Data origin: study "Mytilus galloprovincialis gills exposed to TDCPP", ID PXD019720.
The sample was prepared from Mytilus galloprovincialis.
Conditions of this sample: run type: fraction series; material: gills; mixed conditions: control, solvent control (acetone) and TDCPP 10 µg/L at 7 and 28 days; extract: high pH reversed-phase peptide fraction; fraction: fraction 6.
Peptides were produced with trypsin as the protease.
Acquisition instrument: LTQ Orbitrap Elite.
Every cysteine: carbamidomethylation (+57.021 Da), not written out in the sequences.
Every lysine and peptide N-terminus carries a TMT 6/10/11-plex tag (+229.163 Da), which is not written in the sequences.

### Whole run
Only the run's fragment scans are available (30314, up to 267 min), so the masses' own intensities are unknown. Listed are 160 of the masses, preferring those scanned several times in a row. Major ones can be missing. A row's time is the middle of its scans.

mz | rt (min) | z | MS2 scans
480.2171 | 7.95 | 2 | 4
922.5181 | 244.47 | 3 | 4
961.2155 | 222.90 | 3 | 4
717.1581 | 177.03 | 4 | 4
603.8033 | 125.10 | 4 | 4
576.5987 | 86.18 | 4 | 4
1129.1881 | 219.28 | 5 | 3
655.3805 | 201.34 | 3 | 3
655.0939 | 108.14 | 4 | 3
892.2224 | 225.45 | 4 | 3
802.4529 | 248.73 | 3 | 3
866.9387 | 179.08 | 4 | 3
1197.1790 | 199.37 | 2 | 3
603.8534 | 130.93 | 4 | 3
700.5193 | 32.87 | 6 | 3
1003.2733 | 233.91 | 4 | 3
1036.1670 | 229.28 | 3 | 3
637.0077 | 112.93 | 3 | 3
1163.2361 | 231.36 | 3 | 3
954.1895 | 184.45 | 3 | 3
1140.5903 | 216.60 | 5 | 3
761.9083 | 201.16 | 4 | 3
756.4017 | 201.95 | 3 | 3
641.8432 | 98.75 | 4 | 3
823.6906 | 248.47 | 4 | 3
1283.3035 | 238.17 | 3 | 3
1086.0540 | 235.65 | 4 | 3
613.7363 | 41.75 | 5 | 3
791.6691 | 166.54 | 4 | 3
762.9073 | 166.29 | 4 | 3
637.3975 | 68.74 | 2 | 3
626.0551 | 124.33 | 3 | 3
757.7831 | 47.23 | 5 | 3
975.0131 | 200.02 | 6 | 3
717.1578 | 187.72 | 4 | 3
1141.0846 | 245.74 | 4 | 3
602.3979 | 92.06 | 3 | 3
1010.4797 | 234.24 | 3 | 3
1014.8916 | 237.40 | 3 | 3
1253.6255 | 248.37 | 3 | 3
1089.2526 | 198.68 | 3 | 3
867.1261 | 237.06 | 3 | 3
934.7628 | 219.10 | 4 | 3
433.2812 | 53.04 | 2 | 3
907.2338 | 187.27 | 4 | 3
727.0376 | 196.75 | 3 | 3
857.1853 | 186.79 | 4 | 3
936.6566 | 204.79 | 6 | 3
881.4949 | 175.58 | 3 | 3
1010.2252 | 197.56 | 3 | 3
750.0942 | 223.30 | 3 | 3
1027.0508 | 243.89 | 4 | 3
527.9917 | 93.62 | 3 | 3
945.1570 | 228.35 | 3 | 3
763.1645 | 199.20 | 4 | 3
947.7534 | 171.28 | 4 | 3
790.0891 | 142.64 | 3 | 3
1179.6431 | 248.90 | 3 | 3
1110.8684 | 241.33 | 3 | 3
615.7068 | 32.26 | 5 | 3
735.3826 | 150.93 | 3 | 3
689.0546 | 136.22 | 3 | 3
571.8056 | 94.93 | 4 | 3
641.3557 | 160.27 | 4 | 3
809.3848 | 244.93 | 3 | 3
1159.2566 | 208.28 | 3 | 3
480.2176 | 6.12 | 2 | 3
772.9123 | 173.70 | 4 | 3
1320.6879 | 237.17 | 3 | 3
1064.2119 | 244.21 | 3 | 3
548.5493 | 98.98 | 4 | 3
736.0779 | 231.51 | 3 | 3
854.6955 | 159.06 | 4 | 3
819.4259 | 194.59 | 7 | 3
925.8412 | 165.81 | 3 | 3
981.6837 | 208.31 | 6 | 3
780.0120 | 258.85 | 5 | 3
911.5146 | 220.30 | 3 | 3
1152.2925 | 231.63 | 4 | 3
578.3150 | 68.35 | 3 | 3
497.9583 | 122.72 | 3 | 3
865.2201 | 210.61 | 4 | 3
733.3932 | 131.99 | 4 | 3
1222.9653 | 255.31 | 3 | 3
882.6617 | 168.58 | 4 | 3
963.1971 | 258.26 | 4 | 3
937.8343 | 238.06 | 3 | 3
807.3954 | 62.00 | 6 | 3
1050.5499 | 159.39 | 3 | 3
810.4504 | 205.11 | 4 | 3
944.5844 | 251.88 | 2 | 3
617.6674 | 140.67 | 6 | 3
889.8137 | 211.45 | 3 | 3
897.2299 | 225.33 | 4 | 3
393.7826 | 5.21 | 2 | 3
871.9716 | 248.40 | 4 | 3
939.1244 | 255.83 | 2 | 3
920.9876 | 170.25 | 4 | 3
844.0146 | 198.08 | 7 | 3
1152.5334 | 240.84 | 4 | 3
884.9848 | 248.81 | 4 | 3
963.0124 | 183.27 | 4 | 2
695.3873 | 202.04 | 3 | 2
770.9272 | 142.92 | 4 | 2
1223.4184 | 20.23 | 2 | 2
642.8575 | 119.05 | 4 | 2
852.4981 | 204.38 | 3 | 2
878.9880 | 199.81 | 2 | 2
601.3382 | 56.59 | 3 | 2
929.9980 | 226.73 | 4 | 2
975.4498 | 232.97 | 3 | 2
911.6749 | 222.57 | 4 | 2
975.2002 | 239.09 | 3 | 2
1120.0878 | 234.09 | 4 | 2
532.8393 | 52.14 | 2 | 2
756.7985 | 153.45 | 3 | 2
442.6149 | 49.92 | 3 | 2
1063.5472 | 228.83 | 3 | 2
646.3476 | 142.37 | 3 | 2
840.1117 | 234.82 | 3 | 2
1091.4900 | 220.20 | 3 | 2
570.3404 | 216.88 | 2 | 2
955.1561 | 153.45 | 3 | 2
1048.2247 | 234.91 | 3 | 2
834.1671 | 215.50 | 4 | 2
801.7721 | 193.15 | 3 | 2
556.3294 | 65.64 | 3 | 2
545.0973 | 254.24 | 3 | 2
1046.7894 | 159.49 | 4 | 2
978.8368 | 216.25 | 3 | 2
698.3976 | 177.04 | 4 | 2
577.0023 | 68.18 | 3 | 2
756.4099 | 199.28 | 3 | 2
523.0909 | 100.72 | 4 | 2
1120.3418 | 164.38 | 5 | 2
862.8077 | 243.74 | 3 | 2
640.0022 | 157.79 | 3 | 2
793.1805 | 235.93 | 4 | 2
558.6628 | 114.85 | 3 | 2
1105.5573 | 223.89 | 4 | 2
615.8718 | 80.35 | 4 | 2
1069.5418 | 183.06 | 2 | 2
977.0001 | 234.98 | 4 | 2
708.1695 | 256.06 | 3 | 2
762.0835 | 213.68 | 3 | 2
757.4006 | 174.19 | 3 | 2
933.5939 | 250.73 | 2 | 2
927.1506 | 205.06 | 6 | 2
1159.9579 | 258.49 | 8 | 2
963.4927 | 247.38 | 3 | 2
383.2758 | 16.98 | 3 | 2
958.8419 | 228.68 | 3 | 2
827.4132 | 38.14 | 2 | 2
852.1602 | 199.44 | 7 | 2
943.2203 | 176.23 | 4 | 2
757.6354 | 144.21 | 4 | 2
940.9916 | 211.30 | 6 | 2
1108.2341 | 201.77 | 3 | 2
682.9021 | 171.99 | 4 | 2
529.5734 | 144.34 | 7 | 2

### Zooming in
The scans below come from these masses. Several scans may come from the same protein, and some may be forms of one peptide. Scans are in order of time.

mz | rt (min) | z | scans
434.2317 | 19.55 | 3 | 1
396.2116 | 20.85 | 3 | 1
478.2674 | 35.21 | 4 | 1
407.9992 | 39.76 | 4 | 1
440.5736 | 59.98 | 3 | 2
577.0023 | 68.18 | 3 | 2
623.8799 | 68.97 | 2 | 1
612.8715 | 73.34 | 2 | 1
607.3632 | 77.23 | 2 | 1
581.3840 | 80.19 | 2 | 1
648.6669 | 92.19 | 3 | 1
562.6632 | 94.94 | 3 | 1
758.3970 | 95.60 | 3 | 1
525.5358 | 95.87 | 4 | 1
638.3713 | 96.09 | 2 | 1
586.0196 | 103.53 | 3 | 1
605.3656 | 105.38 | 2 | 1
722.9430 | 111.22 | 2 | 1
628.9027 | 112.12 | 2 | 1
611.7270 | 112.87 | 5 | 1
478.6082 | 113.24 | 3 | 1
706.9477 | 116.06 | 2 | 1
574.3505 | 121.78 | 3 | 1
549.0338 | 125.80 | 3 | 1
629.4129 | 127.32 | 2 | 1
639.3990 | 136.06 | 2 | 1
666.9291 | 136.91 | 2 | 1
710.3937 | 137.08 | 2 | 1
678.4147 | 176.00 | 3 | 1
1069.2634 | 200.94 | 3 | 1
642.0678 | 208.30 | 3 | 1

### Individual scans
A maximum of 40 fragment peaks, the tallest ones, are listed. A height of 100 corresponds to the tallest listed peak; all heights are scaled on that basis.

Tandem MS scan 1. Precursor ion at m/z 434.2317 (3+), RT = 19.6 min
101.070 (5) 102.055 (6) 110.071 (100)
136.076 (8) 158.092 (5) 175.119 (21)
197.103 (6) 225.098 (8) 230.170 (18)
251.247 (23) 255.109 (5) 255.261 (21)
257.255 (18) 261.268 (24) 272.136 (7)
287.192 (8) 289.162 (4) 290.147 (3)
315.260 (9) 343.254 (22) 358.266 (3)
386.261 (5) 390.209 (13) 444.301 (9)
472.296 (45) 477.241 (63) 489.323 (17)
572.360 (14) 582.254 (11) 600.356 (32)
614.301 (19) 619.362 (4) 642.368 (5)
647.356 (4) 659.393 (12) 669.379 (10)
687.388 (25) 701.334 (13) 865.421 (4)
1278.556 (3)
Top candidate: LEQSHSTNR
Conf.: confident, 99%
Peaks accounted for:
- immonium Q, 101.07
- immonium E, 102.06
- immonium H, 110.07
- y1-NH3, 158.09
- y1, 175.12
- internal SH-CO, 197.10
- internal SH, 225.10
- intact tag, 230.17
- y2-NH3, 272.14
- y2, 289.16
- a1, 315.26
- b1, 343.25
- y3, 390.21
- a2, 444.30
- b2, 472.30
- y4, 477.24
- a3, 572.36
- b3, 600.36
- y5, 614.30
- a4, 659.39
- b4-H2O, 669.38
- b4, 687.39
- y6, 701.33

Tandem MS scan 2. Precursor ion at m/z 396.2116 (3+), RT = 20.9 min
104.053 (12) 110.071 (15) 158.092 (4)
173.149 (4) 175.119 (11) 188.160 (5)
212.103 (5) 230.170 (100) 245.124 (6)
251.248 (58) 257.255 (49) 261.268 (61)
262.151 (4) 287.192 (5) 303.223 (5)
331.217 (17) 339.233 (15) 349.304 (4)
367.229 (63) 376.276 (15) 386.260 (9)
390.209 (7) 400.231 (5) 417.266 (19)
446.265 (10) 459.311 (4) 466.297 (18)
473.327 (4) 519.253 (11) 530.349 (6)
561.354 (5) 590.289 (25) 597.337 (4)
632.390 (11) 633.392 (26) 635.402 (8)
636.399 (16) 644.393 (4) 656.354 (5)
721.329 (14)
Top candidate: HVMAEQSR
Conf.: confident, 99%
Peaks accounted for:
- immonium M, 104.05
- immonium H, 110.07
- y1-NH3, 158.09
- y1, 175.12
- intact tag, 230.17
- y2-NH3, 245.12
- y2, 262.15
- a1, 339.23
- b1, 367.23
- y3, 390.21
- b2, 466.30
- y4, 519.25
- y5, 590.29
- b3, 597.34
- y6, 721.33

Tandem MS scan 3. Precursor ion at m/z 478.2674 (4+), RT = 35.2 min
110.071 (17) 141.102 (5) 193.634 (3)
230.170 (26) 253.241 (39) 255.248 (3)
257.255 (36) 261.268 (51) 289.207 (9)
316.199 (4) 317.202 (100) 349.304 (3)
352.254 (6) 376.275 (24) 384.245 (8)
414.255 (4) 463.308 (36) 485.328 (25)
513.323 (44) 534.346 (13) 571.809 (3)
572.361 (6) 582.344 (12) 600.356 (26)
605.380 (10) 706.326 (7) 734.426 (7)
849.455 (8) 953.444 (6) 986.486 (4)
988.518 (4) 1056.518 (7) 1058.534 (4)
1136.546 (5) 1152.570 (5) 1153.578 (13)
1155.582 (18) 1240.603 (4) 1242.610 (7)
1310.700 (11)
Top candidate: SPVSPAHRDEAASK
Conf.: confident, 99%
Peaks accounted for:
- immonium H, 110.07
- intact tag, 230.17
- a1, 289.21
- b1, 317.20
- y1, 376.28
- b2, 414.26
- y2, 463.31
- a3, 485.33
- b3, 513.32
- y3, 534.35
- y8 2+, 571.81
- a4, 572.36
- b4-H2O, 582.34
- b4, 600.36
- y4, 605.38
- internal PAHRDE, 706.33
- y5, 734.43
- y6, 849.46
- y7-NH3, 988.52
- y10, 1310.70

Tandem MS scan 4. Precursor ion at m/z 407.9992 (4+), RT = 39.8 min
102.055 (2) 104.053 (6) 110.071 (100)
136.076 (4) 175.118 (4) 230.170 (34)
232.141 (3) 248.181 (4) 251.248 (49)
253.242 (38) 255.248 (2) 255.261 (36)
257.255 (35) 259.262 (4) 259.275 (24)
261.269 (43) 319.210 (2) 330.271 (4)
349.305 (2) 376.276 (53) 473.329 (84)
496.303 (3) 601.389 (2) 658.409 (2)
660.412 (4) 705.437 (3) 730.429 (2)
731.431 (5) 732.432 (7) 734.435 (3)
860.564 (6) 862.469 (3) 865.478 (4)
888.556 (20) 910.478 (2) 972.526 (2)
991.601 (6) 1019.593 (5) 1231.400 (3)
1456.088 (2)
Top candidate: KATEMHPK
Conf.: confident, 98%
Peaks accounted for:
- immonium E, 102.06
- immonium M, 104.05
- immonium H, 110.07
- intact tag, 230.17
- y1, 376.28
- y2, 473.33
- a4, 860.56
- b4, 888.56
- a5, 991.60
- b5, 1019.59

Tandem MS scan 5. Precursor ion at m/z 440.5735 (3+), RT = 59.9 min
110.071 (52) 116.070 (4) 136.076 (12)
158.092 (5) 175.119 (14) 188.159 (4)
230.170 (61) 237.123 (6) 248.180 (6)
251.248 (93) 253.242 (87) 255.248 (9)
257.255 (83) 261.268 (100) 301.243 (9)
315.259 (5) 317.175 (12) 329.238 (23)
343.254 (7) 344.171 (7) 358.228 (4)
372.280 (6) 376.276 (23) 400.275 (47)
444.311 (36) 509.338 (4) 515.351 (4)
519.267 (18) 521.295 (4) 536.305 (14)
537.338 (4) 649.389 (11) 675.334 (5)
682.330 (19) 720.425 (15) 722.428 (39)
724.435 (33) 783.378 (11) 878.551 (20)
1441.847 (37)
Top candidate: VAHTYGTWR
Conf.: confident, 99%
Peaks accounted for:
- immonium H, 110.07
- immonium Y, 136.08
- y1-NH3, 158.09
- y1, 175.12
- intact tag, 230.17
- a1, 301.24
- b1, 329.24
- y2-NH3, 344.17
- a2, 372.28
- b2, 400.28
- a3, 509.34
- y4, 519.27
- b3, 537.34
- y5, 682.33
- y6, 783.38

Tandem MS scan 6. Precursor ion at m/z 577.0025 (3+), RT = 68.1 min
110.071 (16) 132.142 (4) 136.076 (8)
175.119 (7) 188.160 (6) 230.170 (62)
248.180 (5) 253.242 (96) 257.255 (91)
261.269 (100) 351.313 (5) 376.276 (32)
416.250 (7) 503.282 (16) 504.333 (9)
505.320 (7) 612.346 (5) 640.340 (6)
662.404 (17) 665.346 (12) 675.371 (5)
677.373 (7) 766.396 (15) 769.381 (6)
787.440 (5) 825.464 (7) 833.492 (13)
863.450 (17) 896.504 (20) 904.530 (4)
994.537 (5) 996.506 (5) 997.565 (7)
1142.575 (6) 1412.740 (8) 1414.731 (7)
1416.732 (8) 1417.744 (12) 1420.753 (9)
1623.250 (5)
Top candidate: KMDAYGTQK
Conf.: confident, 99%
Peaks accounted for:
- immonium Y, 136.08
- intact tag, 230.17
- y1, 376.28
- y2, 504.33
- y4, 662.40
- b8 2+, 677.37
- y5, 825.46
- b3, 833.49
- y6, 896.50
- b4, 904.53
- y8, 1142.58

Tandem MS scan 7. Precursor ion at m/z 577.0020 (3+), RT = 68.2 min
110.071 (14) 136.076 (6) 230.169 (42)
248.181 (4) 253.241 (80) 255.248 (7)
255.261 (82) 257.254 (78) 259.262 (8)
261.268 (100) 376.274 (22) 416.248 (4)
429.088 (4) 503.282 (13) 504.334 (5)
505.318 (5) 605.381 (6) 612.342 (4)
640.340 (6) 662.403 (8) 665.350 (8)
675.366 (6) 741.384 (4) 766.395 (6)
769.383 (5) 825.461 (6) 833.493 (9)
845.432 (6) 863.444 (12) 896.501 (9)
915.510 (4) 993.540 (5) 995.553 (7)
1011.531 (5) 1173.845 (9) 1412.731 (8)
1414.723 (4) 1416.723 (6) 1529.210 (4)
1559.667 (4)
The same precursor as scan 6 and at about the same time. Shared peaks include scan 6's b3, y1, y2, y4, y5 and y6.
Top candidate: KMDAYGTQK
Conf.: fairly confident, 90%
Peaks accounted for:
- immonium Y, 136.08
- intact tag, 230.17
- y1, 376.27
- y2, 504.33
- y3, 605.38
- y4, 662.40
- y5, 825.46
- b3, 833.49
- y6, 896.50
- y7, 1011.53

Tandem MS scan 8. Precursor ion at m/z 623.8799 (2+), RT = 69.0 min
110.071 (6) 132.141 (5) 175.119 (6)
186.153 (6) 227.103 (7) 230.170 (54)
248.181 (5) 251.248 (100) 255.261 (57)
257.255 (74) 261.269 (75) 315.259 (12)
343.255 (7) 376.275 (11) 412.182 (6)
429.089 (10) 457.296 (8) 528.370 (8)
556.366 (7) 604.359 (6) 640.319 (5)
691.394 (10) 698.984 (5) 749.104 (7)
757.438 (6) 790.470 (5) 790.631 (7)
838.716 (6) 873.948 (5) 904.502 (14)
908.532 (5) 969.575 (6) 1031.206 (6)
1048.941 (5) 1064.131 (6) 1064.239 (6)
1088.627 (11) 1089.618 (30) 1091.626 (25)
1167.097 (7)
Top candidate: LNVSNNK
Conf.: fairly confident, 85%
Peaks accounted for:
- intact tag, 230.17
- a1, 315.26
- b1, 343.26
- y1, 376.28
- b2, 457.30
- a3, 528.37
- b3, 556.37
- y3, 604.36
- y4, 691.39
- b5, 757.44
- y5, 790.47
- y6, 904.50

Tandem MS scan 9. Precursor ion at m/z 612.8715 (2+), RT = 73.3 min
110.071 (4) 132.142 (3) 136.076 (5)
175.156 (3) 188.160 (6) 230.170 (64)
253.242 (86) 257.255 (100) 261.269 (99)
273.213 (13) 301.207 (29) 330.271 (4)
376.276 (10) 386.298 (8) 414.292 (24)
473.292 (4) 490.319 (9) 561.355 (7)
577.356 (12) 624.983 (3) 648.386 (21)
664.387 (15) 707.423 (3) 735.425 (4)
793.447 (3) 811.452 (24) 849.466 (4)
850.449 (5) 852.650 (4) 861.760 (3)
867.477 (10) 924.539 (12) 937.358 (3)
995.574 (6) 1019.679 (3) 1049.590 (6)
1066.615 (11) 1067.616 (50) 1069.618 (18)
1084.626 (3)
Top candidate: AIYSANK
Conf.: confident, 99%
Peaks accounted for:
- immonium Y, 136.08
- intact tag, 230.17
- a1, 273.21
- b1, 301.21
- y1, 376.28
- a2, 386.30
- b2, 414.29
- y2-NH3, 473.29
- y2, 490.32
- y3, 561.36
- b3, 577.36
- y4, 648.39
- b4, 664.39
- b5, 735.43
- y5-H2O, 793.45
- y5, 811.45
- b6, 849.47
- y6, 924.54

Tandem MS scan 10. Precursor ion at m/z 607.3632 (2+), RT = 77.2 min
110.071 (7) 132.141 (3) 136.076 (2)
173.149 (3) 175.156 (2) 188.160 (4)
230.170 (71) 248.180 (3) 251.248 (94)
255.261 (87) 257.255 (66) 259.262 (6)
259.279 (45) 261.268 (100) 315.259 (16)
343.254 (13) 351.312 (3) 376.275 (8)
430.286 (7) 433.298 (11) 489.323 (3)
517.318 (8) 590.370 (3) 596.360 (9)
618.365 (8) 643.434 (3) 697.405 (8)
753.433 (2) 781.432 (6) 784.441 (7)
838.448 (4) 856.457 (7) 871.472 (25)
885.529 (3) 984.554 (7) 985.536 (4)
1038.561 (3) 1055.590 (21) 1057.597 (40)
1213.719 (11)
Top candidate: ISSTYGK
Conf.: confident, 99%
Peaks accounted for:
- immonium Y, 136.08
- intact tag, 230.17
- a1, 315.26
- b1, 343.25
- y1, 376.28
- b2, 430.29
- y2, 433.30
- a3, 489.32
- b3, 517.32
- a4, 590.37
- y3, 596.36
- b4, 618.37
- y4, 697.41
- a5, 753.43
- b5, 781.43
- y5, 784.44
- b6, 838.45
- y6, 871.47
- p, 1213.72

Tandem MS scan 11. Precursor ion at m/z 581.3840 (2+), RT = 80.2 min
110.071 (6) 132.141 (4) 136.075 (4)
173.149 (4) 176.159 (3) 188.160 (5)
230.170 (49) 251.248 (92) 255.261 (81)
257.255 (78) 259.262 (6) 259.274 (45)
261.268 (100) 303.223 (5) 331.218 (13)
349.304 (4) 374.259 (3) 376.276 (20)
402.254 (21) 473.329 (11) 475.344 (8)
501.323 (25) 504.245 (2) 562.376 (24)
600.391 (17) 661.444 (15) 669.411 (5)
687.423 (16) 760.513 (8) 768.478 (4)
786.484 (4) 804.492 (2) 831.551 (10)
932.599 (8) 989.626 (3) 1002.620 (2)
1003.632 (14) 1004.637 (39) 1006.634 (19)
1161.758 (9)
Top candidate: TAVVSVK
Conf.: confident, 99%
Peaks accounted for:
- intact tag, 230.17
- a1, 303.22
- b1, 331.22
- a2, 374.26
- y1, 376.28
- b2, 402.25
- a3, 473.33
- y2, 475.34
- b3, 501.32
- y3, 562.38
- b4, 600.39
- y4, 661.44
- b5-H2O, 669.41
- b5, 687.42
- y5, 760.51
- b6-H2O, 768.48
- b6, 786.48
- y6, 831.55
- p, 1161.76

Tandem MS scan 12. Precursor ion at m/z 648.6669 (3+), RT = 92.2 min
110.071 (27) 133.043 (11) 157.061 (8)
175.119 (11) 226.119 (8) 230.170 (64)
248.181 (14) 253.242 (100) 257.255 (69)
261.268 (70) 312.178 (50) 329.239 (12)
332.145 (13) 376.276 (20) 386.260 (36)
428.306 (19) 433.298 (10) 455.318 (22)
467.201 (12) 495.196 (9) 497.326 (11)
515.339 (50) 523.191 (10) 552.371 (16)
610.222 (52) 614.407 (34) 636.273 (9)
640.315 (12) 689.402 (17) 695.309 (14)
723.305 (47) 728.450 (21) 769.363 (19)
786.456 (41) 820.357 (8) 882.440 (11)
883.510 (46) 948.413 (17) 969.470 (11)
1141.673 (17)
Top candidate: VVSVNSCSLENVDHR
Conf.: confident, 99%
Peaks accounted for:
- immonium H, 110.07
- immonium C(cam), 133.04
- y1, 175.12
- intact tag, 230.17
- y2, 312.18
- b1, 329.24
- b2, 428.31
- b3-H2O, 497.33
- b3, 515.34
- b4, 614.41
- y5, 640.32
- b5, 728.45
- y6, 769.36
- y7, 882.44
- y8, 969.47

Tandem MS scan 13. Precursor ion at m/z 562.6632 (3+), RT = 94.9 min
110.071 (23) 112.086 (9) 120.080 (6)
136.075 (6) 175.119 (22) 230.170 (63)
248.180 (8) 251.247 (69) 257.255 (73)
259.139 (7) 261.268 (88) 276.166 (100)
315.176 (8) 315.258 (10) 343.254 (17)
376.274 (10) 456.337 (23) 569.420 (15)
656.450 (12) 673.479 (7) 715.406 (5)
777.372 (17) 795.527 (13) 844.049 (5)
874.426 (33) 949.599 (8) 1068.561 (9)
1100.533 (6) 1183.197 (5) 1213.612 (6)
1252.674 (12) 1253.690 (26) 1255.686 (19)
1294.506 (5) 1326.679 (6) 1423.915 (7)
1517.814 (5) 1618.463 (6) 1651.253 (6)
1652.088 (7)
Top candidate: LLLSRPGVETDTR
Conf.: confident, 99%
Peaks accounted for:
- immonium R-NH3, 112.09
- y1, 175.12
- intact tag, 230.17
- y2-NH3, 259.14
- y2, 276.17
- a1, 315.26
- b1, 343.25
- b2, 456.34
- b3, 569.42
- b4, 656.45
- y7, 777.37
- b5-NH3, 795.53
- y8, 874.43
- b7-NH3, 949.60
- y10-NH3, 1100.53
- y11-NH3, 1213.61

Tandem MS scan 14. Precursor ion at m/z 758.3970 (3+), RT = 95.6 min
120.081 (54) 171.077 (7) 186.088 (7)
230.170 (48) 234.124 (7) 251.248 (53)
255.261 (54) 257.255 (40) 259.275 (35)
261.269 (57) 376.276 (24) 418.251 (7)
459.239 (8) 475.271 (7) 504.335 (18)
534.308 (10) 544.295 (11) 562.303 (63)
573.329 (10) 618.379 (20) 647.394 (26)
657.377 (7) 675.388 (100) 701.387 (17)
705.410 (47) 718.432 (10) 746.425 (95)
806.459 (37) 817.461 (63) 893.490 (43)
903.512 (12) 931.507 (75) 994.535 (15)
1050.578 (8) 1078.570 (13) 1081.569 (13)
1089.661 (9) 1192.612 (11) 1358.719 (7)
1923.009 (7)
Top candidate: STGSLAANFNSTSTSNQK
Conf.: confident, 99%
Peaks accounted for:
- immonium F, 120.08
- internal AN, 186.09
- intact tag, 230.17
- y1, 376.28
- b2, 418.25
- b3, 475.27
- y2, 504.34
- a4, 534.31
- b4-H2O, 544.30
- b4, 562.30
- y3, 618.38
- a5, 647.39
- b5-H2O, 657.38
- b5, 675.39
- y4, 705.41
- a6, 718.43
- b6, 746.43
- y5, 806.46
- b7, 817.46
- y6, 893.49
- a8, 903.51
- b8, 931.51
- y7, 994.54
- a9, 1050.58
- b9, 1078.57
- y8, 1081.57
- b10, 1192.61

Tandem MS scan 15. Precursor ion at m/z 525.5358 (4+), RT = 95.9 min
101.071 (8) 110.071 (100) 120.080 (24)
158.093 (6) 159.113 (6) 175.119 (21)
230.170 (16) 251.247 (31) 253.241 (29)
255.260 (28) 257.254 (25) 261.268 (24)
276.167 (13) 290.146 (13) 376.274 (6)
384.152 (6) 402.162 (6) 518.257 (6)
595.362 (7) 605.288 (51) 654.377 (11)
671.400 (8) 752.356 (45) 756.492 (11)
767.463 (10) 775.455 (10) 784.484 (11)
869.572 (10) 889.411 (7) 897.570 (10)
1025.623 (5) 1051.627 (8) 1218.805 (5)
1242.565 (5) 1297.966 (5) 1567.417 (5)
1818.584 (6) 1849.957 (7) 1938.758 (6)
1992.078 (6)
Top candidate: RVEGLIQANHFSVEDR
Conf.: confident, 99%
Peaks accounted for:
- immonium Q, 101.07
- immonium H, 110.07
- immonium F, 120.08
- y1-NH3, 158.09
- y1, 175.12
- intact tag, 230.17
- y2, 290.15
- y3-NH3, 402.16
- y4, 518.26
- y5, 605.29
- b4-NH3, 654.38
- b4, 671.40
- y6, 752.36
- a5, 756.49
- b5-NH3, 767.46
- b5, 784.48
- a6, 869.57
- y7, 889.41
- b6, 897.57
- b7, 1025.62

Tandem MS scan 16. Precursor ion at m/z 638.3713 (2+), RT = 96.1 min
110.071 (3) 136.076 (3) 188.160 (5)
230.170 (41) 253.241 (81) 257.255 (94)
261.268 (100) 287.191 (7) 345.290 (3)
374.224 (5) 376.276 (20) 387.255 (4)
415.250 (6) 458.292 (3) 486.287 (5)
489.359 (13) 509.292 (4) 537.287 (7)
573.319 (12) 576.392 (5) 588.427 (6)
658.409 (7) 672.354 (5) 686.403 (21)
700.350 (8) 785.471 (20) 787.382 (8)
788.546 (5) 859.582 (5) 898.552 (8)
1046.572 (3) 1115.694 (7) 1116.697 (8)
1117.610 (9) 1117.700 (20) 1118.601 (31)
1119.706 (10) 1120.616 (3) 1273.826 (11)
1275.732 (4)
Top candidate: GSYYSLK
Conf.: fairly confident, 90%
Peaks accounted for:
- immonium Y, 136.08
- intact tag, 230.17
- b1, 287.19
- b2, 374.22
- y1, 376.28
- y2, 489.36
- a3, 509.29
- b3, 537.29
- y3, 576.39
- a4, 672.35
- b4, 700.35
- b5, 787.38
- p, 1275.73

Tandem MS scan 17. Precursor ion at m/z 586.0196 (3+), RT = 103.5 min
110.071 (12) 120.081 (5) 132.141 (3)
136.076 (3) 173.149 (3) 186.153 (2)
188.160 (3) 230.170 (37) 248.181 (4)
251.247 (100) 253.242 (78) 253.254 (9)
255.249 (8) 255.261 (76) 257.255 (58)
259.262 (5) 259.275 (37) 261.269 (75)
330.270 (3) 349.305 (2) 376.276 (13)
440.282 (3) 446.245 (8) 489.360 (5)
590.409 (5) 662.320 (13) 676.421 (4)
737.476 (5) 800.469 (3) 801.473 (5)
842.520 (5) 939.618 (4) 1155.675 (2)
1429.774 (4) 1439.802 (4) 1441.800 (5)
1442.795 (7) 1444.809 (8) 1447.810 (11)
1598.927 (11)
Top candidate: TDTDKFTLK
Conf.: fairly confident, 90%
Peaks accounted for:
- immonium F, 120.08
- intact tag, 230.17
- y1, 376.28
- b2, 446.25
- y2, 489.36
- y3, 590.41
- b4, 662.32
- y4, 737.48

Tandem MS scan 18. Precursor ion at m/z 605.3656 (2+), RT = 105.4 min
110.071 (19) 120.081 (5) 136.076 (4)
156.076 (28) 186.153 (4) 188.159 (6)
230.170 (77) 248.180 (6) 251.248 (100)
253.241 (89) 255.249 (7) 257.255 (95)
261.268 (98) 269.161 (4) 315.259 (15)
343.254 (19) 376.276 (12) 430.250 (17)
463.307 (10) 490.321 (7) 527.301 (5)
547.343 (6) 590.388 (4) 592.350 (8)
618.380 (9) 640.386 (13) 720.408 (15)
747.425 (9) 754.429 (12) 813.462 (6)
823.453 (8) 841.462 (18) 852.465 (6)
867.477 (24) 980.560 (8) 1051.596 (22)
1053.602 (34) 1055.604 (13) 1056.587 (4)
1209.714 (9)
Top candidate: LFGAESK
Conf.: confident, 99%
Peaks accounted for:
- immonium F, 120.08
- intact tag, 230.17
- a1, 315.26
- b1, 343.25
- y1, 376.28
- y2, 463.31
- b2, 490.32
- b3, 547.34
- a4, 590.39
- y3, 592.35
- b4, 618.38
- y5, 720.41
- b5, 747.43
- y6, 867.48

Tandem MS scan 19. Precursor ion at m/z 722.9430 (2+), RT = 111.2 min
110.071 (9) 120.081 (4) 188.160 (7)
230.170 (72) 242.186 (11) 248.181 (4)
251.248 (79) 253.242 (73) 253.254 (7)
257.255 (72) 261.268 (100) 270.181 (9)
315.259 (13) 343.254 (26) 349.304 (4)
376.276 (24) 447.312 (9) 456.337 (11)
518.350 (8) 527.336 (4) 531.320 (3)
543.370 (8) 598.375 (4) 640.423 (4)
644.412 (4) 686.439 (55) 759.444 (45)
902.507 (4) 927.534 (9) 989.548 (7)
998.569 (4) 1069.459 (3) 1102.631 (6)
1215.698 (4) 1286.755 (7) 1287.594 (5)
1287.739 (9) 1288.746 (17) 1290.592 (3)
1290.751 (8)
Top candidate: LLSTDPAAAK
Conf.: confident, 99%
Peaks accounted for:
- intact tag, 230.17
- a1, 315.26
- b1, 343.25
- y1, 376.28
- y2, 447.31
- b2, 456.34
- y3, 518.35
- b3, 543.37
- b4, 644.41
- y5, 686.44
- b5, 759.44
- y7, 902.51
- b7, 927.53
- y8, 989.55
- b8, 998.57
- y9, 1102.63

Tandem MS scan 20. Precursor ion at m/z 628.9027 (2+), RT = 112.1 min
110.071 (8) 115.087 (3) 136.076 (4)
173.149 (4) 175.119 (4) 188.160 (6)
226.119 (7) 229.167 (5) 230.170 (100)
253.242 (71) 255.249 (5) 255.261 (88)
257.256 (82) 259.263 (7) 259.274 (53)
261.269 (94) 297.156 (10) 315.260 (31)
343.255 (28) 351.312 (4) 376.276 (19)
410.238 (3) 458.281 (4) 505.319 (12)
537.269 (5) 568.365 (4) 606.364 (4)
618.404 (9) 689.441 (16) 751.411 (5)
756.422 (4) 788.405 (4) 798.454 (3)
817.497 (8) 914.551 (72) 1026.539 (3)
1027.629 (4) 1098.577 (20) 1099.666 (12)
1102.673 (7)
Top candidate: LPQALEK
Conf.: confident, 99%
Peaks accounted for:
- intact tag, 230.17
- internal PQA, 297.16
- a1, 315.26
- b1, 343.26
- y1, 376.28
- internal PQAL, 410.24
- y2, 505.32
- b3, 568.37
- y3, 618.40
- y4, 689.44
- y5, 817.50
- y6, 914.55

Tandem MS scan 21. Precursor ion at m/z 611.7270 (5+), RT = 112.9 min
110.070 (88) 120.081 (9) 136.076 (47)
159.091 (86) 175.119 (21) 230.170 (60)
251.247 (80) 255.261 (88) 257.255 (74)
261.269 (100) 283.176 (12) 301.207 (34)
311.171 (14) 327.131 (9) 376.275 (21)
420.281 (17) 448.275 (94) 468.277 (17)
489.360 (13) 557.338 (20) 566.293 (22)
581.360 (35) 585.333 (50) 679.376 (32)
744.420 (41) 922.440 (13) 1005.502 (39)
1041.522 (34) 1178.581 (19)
Top candidate: AFHWGNKDYDKPNDIYVER
Conf.: fairly confident, 90%
Peaks accounted for:
- immonium H, 110.07
- immonium F, 120.08
- immonium Y, 136.08
- immonium W, 159.09
- y1, 175.12
- intact tag, 230.17
- b1, 301.21
- internal PND, 327.13
- a2, 420.28
- b2, 448.28
- a3, 557.34
- y4, 566.29
- b3, 585.33
- y5, 679.38
- y8, 1005.50

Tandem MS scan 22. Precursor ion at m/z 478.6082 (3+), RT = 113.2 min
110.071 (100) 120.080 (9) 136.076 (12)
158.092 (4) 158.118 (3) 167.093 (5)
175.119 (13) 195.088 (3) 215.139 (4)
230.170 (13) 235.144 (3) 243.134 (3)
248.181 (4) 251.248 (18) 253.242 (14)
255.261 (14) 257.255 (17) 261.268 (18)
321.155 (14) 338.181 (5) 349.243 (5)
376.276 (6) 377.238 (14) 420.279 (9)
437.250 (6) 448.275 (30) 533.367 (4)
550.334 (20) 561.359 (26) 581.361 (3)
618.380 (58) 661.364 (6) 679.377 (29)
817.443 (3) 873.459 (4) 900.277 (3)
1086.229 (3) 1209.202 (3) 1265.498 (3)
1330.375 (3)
Top candidate: FALGHELVYR
Conf.: confident, 99%
Peaks accounted for:
- immonium H, 110.07
- immonium F, 120.08
- immonium Y, 136.08
- y1-NH3, 158.09
- internal GH-CO, 167.09
- y1, 175.12
- internal GH, 195.09
- internal EL-CO, 215.14
- intact tag, 230.17
- internal EL, 243.13
- y2-NH3, 321.16
- y2, 338.18
- a1, 349.24
- b1, 377.24
- a2, 420.28
- y3, 437.25
- b2, 448.28
- a3, 533.37
- y4, 550.33
- b3, 561.36
- b4, 618.38
- y5-H2O, 661.36
- y5, 679.38
- y7, 873.46

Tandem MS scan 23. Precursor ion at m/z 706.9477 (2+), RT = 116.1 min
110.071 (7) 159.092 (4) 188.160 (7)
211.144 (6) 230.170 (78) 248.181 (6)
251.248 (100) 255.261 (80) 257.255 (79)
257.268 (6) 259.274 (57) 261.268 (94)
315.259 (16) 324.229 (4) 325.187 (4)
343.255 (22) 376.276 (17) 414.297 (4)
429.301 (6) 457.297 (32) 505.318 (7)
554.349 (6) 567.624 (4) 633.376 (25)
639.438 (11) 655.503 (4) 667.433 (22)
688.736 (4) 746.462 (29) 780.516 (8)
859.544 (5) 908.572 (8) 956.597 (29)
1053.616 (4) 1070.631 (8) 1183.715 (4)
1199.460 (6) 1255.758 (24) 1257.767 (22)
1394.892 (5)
Top candidate: LNPIIQEK
Conf.: confident, 99%
Peaks accounted for:
- intact tag, 230.17
- a1, 315.26
- internal PII, 324.23
- internal NPI, 325.19
- b1, 343.26
- y1, 376.28
- a2, 429.30
- b2, 457.30
- y2, 505.32
- b3, 554.35
- y3, 633.38
- a4, 639.44
- b4, 667.43
- y4, 746.46
- b5, 780.52
- y5, 859.54
- b6, 908.57
- y6, 956.60
- y7-NH3, 1053.62
- y7, 1070.63

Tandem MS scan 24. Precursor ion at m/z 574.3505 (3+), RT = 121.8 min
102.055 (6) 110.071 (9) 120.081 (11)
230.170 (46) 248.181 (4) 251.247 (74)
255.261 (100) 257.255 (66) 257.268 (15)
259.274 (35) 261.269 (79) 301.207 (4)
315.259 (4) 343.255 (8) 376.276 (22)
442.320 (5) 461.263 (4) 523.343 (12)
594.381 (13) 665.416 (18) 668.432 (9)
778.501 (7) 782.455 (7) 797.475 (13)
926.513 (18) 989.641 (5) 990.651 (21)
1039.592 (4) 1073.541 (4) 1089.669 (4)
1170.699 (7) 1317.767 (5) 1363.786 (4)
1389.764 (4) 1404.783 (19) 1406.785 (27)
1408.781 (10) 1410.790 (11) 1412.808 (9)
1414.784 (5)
Top candidate: IVSREELAAFK
Conf.: confident, 99%
Peaks accounted for:
- immonium E, 102.06
- immonium F, 120.08
- intact tag, 230.17
- a1, 315.26
- b1, 343.26
- y1, 376.28
- b2, 442.32
- y2, 523.34
- y3, 594.38
- y4, 665.42
- b4-NH3, 668.43
- y5, 778.50
- b5-NH3, 797.48
- b6-NH3, 926.51
- b7-NH3, 1039.59

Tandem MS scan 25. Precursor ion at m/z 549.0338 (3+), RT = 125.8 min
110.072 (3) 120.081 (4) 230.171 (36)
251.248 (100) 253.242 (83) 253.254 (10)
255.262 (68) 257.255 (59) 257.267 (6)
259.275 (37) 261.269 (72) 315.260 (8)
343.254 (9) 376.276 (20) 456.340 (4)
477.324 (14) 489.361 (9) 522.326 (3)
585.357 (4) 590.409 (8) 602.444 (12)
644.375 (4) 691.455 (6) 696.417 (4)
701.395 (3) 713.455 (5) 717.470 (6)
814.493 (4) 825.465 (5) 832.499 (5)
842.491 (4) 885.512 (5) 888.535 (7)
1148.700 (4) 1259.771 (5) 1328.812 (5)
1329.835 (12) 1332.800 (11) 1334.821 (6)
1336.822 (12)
Top candidate: ILKDDILK
Conf.: fairly confident, 90%
Peaks accounted for:
- intact tag, 230.17
- a1, 315.26
- b1, 343.25
- y1, 376.28
- b2, 456.34
- y2, 489.36
- b5 2+, 522.33
- y3, 602.44
- y4, 717.47
- y5-H2O, 814.49
- y5, 832.50

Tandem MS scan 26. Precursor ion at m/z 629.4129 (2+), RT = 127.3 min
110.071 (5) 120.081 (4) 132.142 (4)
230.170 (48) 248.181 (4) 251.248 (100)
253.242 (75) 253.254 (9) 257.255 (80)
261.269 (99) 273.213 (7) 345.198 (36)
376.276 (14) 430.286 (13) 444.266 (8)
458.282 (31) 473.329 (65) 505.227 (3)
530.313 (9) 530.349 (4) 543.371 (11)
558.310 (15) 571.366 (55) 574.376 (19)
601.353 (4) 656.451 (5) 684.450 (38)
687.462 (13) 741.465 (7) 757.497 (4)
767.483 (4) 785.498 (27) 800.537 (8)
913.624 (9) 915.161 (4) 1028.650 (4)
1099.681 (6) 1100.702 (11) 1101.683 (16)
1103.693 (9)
Top candidate: DLLLTPK
Conf.: confident, 98%
Peaks accounted for:
- intact tag, 230.17
- b1, 345.20
- y1, 376.28
- a2, 430.29
- b2, 458.28
- y2, 473.33
- a3, 543.37
- b3, 571.37
- y3, 574.38
- a4, 656.45
- b4, 684.45
- y4, 687.46
- b5-H2O, 767.48
- b5, 785.50
- y5, 800.54
- y6, 913.62

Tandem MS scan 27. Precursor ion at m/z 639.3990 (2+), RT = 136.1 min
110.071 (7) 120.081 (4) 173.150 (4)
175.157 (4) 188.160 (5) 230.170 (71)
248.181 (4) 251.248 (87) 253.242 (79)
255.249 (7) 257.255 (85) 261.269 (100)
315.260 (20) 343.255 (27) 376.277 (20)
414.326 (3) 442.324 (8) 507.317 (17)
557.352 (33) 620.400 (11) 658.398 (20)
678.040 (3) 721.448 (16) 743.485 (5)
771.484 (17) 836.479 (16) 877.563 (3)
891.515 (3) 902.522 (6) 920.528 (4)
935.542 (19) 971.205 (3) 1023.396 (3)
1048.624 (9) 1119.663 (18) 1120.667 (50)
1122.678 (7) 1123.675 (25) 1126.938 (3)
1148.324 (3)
Top candidate: LVDTLMK
Conf.: confident, 99%
Peaks accounted for:
- intact tag, 230.17
- a1, 315.26
- b1, 343.26
- y1, 376.28
- a2, 414.33
- b2, 442.32
- y2, 507.32
- b3, 557.35
- y3, 620.40
- b4, 658.40
- y4, 721.45
- a5, 743.49
- b5, 771.48
- y5, 836.48
- b6, 902.52
- y6, 935.54

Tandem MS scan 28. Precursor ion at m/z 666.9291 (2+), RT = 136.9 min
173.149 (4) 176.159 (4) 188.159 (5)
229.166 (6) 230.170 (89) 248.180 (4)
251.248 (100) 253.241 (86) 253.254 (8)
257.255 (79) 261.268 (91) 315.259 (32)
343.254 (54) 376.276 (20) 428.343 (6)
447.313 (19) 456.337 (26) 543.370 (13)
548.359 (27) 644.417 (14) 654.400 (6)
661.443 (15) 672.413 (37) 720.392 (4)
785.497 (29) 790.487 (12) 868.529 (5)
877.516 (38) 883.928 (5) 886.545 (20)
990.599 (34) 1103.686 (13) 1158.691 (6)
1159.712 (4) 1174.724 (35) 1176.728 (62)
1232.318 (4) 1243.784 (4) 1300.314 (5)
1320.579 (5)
Top candidate: LISELTAK
Conf.: confident, 98%
Peaks accounted for:
- intact tag, 230.17
- a1, 315.26
- b1, 343.25
- y1, 376.28
- a2, 428.34
- y2, 447.31
- b2, 456.34
- b3, 543.37
- y3, 548.36
- y4-NH3, 644.42
- b4-H2O, 654.40
- y4, 661.44
- b4, 672.41
- b5, 785.50
- y5, 790.49
- b6-H2O, 868.53
- y6, 877.52
- b6, 886.55
- y7, 990.60

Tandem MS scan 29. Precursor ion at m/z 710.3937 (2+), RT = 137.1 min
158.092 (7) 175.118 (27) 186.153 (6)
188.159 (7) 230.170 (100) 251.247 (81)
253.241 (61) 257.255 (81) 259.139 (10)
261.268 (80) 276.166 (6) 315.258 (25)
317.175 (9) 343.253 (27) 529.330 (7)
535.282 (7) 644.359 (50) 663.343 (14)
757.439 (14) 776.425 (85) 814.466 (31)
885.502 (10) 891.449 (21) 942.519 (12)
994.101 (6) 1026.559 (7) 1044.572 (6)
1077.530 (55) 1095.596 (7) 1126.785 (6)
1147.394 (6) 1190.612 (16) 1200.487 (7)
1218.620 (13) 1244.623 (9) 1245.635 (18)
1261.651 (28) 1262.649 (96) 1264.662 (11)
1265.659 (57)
Top candidate: LWDLQGTTAVS
Conf.: fairly confident, 90%
Peaks accounted for:
- intact tag, 230.17
- a1, 315.26
- b1, 343.25
- b2, 529.33
- y6, 535.28
- b3, 644.36
- y7, 663.34
- b4, 757.44
- y8, 776.43
- b5, 885.50
- y9, 891.45
- b6, 942.52
- b7-NH3, 1026.56
- y10, 1077.53

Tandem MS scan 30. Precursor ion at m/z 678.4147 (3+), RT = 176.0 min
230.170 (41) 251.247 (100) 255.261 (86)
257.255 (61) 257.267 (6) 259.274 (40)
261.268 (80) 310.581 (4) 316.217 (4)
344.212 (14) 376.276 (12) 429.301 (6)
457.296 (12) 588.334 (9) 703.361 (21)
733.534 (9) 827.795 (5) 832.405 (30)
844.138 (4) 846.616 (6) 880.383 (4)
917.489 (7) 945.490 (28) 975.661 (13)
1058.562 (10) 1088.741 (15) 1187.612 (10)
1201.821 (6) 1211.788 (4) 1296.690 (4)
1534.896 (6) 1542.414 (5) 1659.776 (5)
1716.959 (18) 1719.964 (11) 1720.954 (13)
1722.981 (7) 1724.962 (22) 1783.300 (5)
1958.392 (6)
Top candidate: NLMDEIIELKK
Conf.: confident, 99%
Peaks accounted for:
- intact tag, 230.17
- a1, 316.22
- b1, 344.21
- y1, 376.28
- a2, 429.30
- b2, 457.30
- b3, 588.33
- b4, 703.36
- y2, 733.53
- b5, 832.41
- y3, 846.62
- a6, 917.49
- b6, 945.49
- y4, 975.66
- b7, 1058.56
- y5, 1088.74
- b8, 1187.61
- y6, 1201.82

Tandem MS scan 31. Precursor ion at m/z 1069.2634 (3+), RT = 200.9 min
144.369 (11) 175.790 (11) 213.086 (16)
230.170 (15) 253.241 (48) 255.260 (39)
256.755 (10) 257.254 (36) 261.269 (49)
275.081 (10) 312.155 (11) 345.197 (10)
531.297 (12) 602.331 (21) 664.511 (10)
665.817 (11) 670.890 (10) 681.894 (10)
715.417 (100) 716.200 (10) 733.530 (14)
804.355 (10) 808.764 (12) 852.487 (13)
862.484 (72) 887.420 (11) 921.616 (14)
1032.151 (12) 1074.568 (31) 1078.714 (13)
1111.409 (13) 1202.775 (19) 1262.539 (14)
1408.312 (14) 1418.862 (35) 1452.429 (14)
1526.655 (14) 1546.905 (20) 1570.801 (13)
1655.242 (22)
Top candidate: DVSALFPDVVNCIQTDNLELKK
Conf.: fairly confident, 90%
Peaks accounted for:
- internal PD, 213.09
- intact tag, 230.17
- internal NC, 275.08
- internal PDV, 312.16
- b1, 345.20
- b3, 531.30
- b4, 602.33
- b5, 715.42
- y2, 733.53
- b6, 862.48
- b8, 1074.57
- y6, 1202.78
- y8, 1418.86
- y9, 1546.91

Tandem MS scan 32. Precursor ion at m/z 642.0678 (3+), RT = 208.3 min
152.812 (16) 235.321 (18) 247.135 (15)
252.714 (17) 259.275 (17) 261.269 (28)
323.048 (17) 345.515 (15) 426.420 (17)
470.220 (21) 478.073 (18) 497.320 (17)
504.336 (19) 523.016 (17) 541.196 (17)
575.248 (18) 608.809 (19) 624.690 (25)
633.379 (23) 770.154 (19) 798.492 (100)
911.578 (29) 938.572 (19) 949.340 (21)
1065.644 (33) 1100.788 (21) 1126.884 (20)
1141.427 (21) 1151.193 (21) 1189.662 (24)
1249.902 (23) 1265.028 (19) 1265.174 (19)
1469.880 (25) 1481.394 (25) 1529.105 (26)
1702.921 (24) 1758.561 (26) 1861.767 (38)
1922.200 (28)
Top candidate: VQLLDLPGIIEGAK
Conf.: fairly confident, 90%
Peaks accounted for:
- y3, 504.34
- y4, 633.38
- b5, 798.49
- b6, 911.58
- b8, 1065.64

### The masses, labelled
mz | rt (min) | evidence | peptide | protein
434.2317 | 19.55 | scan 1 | LEQSHSTNR | Outer dense fiber protein 2 (A0A8B6FSY5)
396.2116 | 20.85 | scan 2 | HVMAEQSR | Outer dense fiber protein 2 (A0A8B6FSY5)
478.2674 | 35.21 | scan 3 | SPVSPAHRDEAASK | Uncharacterized protein (A0A8B6CAM7)
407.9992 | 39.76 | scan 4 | KATEMHPK | Uncharacterized protein (A0A8B6DLG9)
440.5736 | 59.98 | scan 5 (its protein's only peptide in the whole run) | VAHTYGTWR | Uncharacterized protein (A0A8B6CSX2) (rests on one peptide)
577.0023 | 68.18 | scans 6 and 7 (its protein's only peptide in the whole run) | KMDAYGTQK | Selenoprotein N (A0A8B6FND8) (rests on one peptide)
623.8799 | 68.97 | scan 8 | LNVSNNK | Disease resistance R13L4/SHOC-2-like LRR domain-containing protein (A0A8B6CF87)
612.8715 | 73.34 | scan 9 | AIYSANK | Sortilin-related receptor (A0A8B6DU92)
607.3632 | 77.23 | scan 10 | ISSTYGK | Uncharacterized protein (A0A8B6DLG9)
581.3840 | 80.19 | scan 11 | TAVVSVK | Uncharacterized protein (A0A8B6CAM7)
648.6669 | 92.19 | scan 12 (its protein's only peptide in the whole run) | VVSVNSCSLENVDHR | Tight junction protein 1 (A0A8B6GNZ5) (rests on one peptide)
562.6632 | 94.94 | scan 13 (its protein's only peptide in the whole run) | LLLSRPGVETDTR | SOWAHA-C winged helix-turn-helix domain-containing protein (A0A8B6E649) (rests on one peptide)
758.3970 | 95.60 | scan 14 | STGSLAANFNSTSTSNQK | Uncharacterized protein (A0A8B6DLG9)
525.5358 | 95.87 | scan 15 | RVEGLIQANHFSVEDR | Cilia- and flagella-associated protein 53 (A0A8B6BL13)
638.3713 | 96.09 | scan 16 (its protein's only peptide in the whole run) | GSYYSLK | Fibrinogen C-terminal domain-containing protein (A0A8B6FPF1) (rests on one peptide)
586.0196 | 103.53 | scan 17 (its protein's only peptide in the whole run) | TDTDKFTLK | Uncharacterized protein (A0A8B6GDC8) (rests on one peptide)
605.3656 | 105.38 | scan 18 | LFGAESK | Serine/threonine-protein phosphatase (A0A8B6GWK8)
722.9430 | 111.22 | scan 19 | LLSTDPAAAK | AP-1 complex subunit beta-1 (A0A8B6DB68)
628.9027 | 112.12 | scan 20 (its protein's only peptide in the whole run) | LPQALEK | Splicing factor 3B subunit 2 (A0A8B6G4L4) (rests on one peptide)
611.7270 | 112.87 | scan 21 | AFHWGNKDYDKPNDIYVER | Sortilin-related receptor (A0A8B6DU92)
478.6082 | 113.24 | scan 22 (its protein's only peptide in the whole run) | FALGHELVYR | X-ray radiation resistance-associated protein (A0A8B6DJH0) (rests on one peptide)
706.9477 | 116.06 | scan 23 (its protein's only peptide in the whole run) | LNPIIQEK | UNC-45/Cro1/She4 central domain-containing protein (A0A8B6ECI2) (rests on one peptide)
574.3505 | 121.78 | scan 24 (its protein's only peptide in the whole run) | IVSREELAAFK | Nuclear pore complex protein Nup205 (A0A8B6G6A8) (rests on one peptide)
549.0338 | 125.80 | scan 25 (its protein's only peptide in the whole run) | ILKDDILK | Dihydrolipoamide acetyltransferase component of pyruvate dehydrogenase complex (A0A8B6H9P5) (rests on one peptide)
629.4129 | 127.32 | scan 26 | DLLLTPK | Myosin I (A0A8B6C3L8)
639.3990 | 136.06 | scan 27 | LVDTLMK | Myosin I (A0A8B6C3L8)
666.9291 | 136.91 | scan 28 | LISELTAK | Outer dense fiber protein 2 (A0A8B6FSY5)
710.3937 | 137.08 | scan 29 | LWDLQGTTAVS | Serine/threonine-protein phosphatase (A0A8B6GWK8)
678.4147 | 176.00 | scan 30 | NLMDEIIELKK | Uncharacterized protein (A0A8B6DLG9)
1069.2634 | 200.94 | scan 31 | DVSALFPDVVNCIQTDNLELKK | AP-1 complex subunit beta-1 (A0A8B6DB68)
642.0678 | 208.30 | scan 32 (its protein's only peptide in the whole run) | VQLLDLPGIIEGAK | Developmentally-regulated GTP-binding protein 1 (A0A8B6FI54) (rests on one peptide)

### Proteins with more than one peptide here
- Scans 1, 2 and 28: 3 peptides of Outer dense fiber protein 2 (MGAL_10B014479, A0A8B6FSY5). These scans cover residues 163-170, 658-665 and 811-819 of its 849 residues.
- Scans 3 and 11: 2 peptides of Uncharacterized protein (MGAL_10B055307, A0A8B6CAM7). These scans cover residues 49-62 and 84-90 of its 234 residues.
- Scans 4, 10, 14 and 30: 4 peptides of Uncharacterized protein (MGAL_10B076897, A0A8B6DLG9). These scans cover residues 4-10, 62-79, 118-125 and 185-195 of its 529 residues.
- Scans 9 and 21: 2 peptides of Sortilin-related receptor (MGAL_10B015520, A0A8B6DU92). These scans cover residues 242-260 and 987-993 of its 1670 residues.
- Scans 18 and 29: 2 peptides of Serine/threonine-protein phosphatase (MGAL_10B079012, A0A8B6GWK8). These scans cover residues 304-310 and 435-445 of its 803 residues.
- Scans 19 and 31: 2 peptides of AP-1 complex subunit beta-1 (MGAL_10B027472, A0A8B6DB68). These scans cover residues 46-67 and 530-539 of its 685 residues.
- Scans 26 and 27: 2 peptides of Myosin I (MGAL_10B069192, A0A8B6C3L8). These scans cover residues 583-589 and 794-800 of its 1119 residues.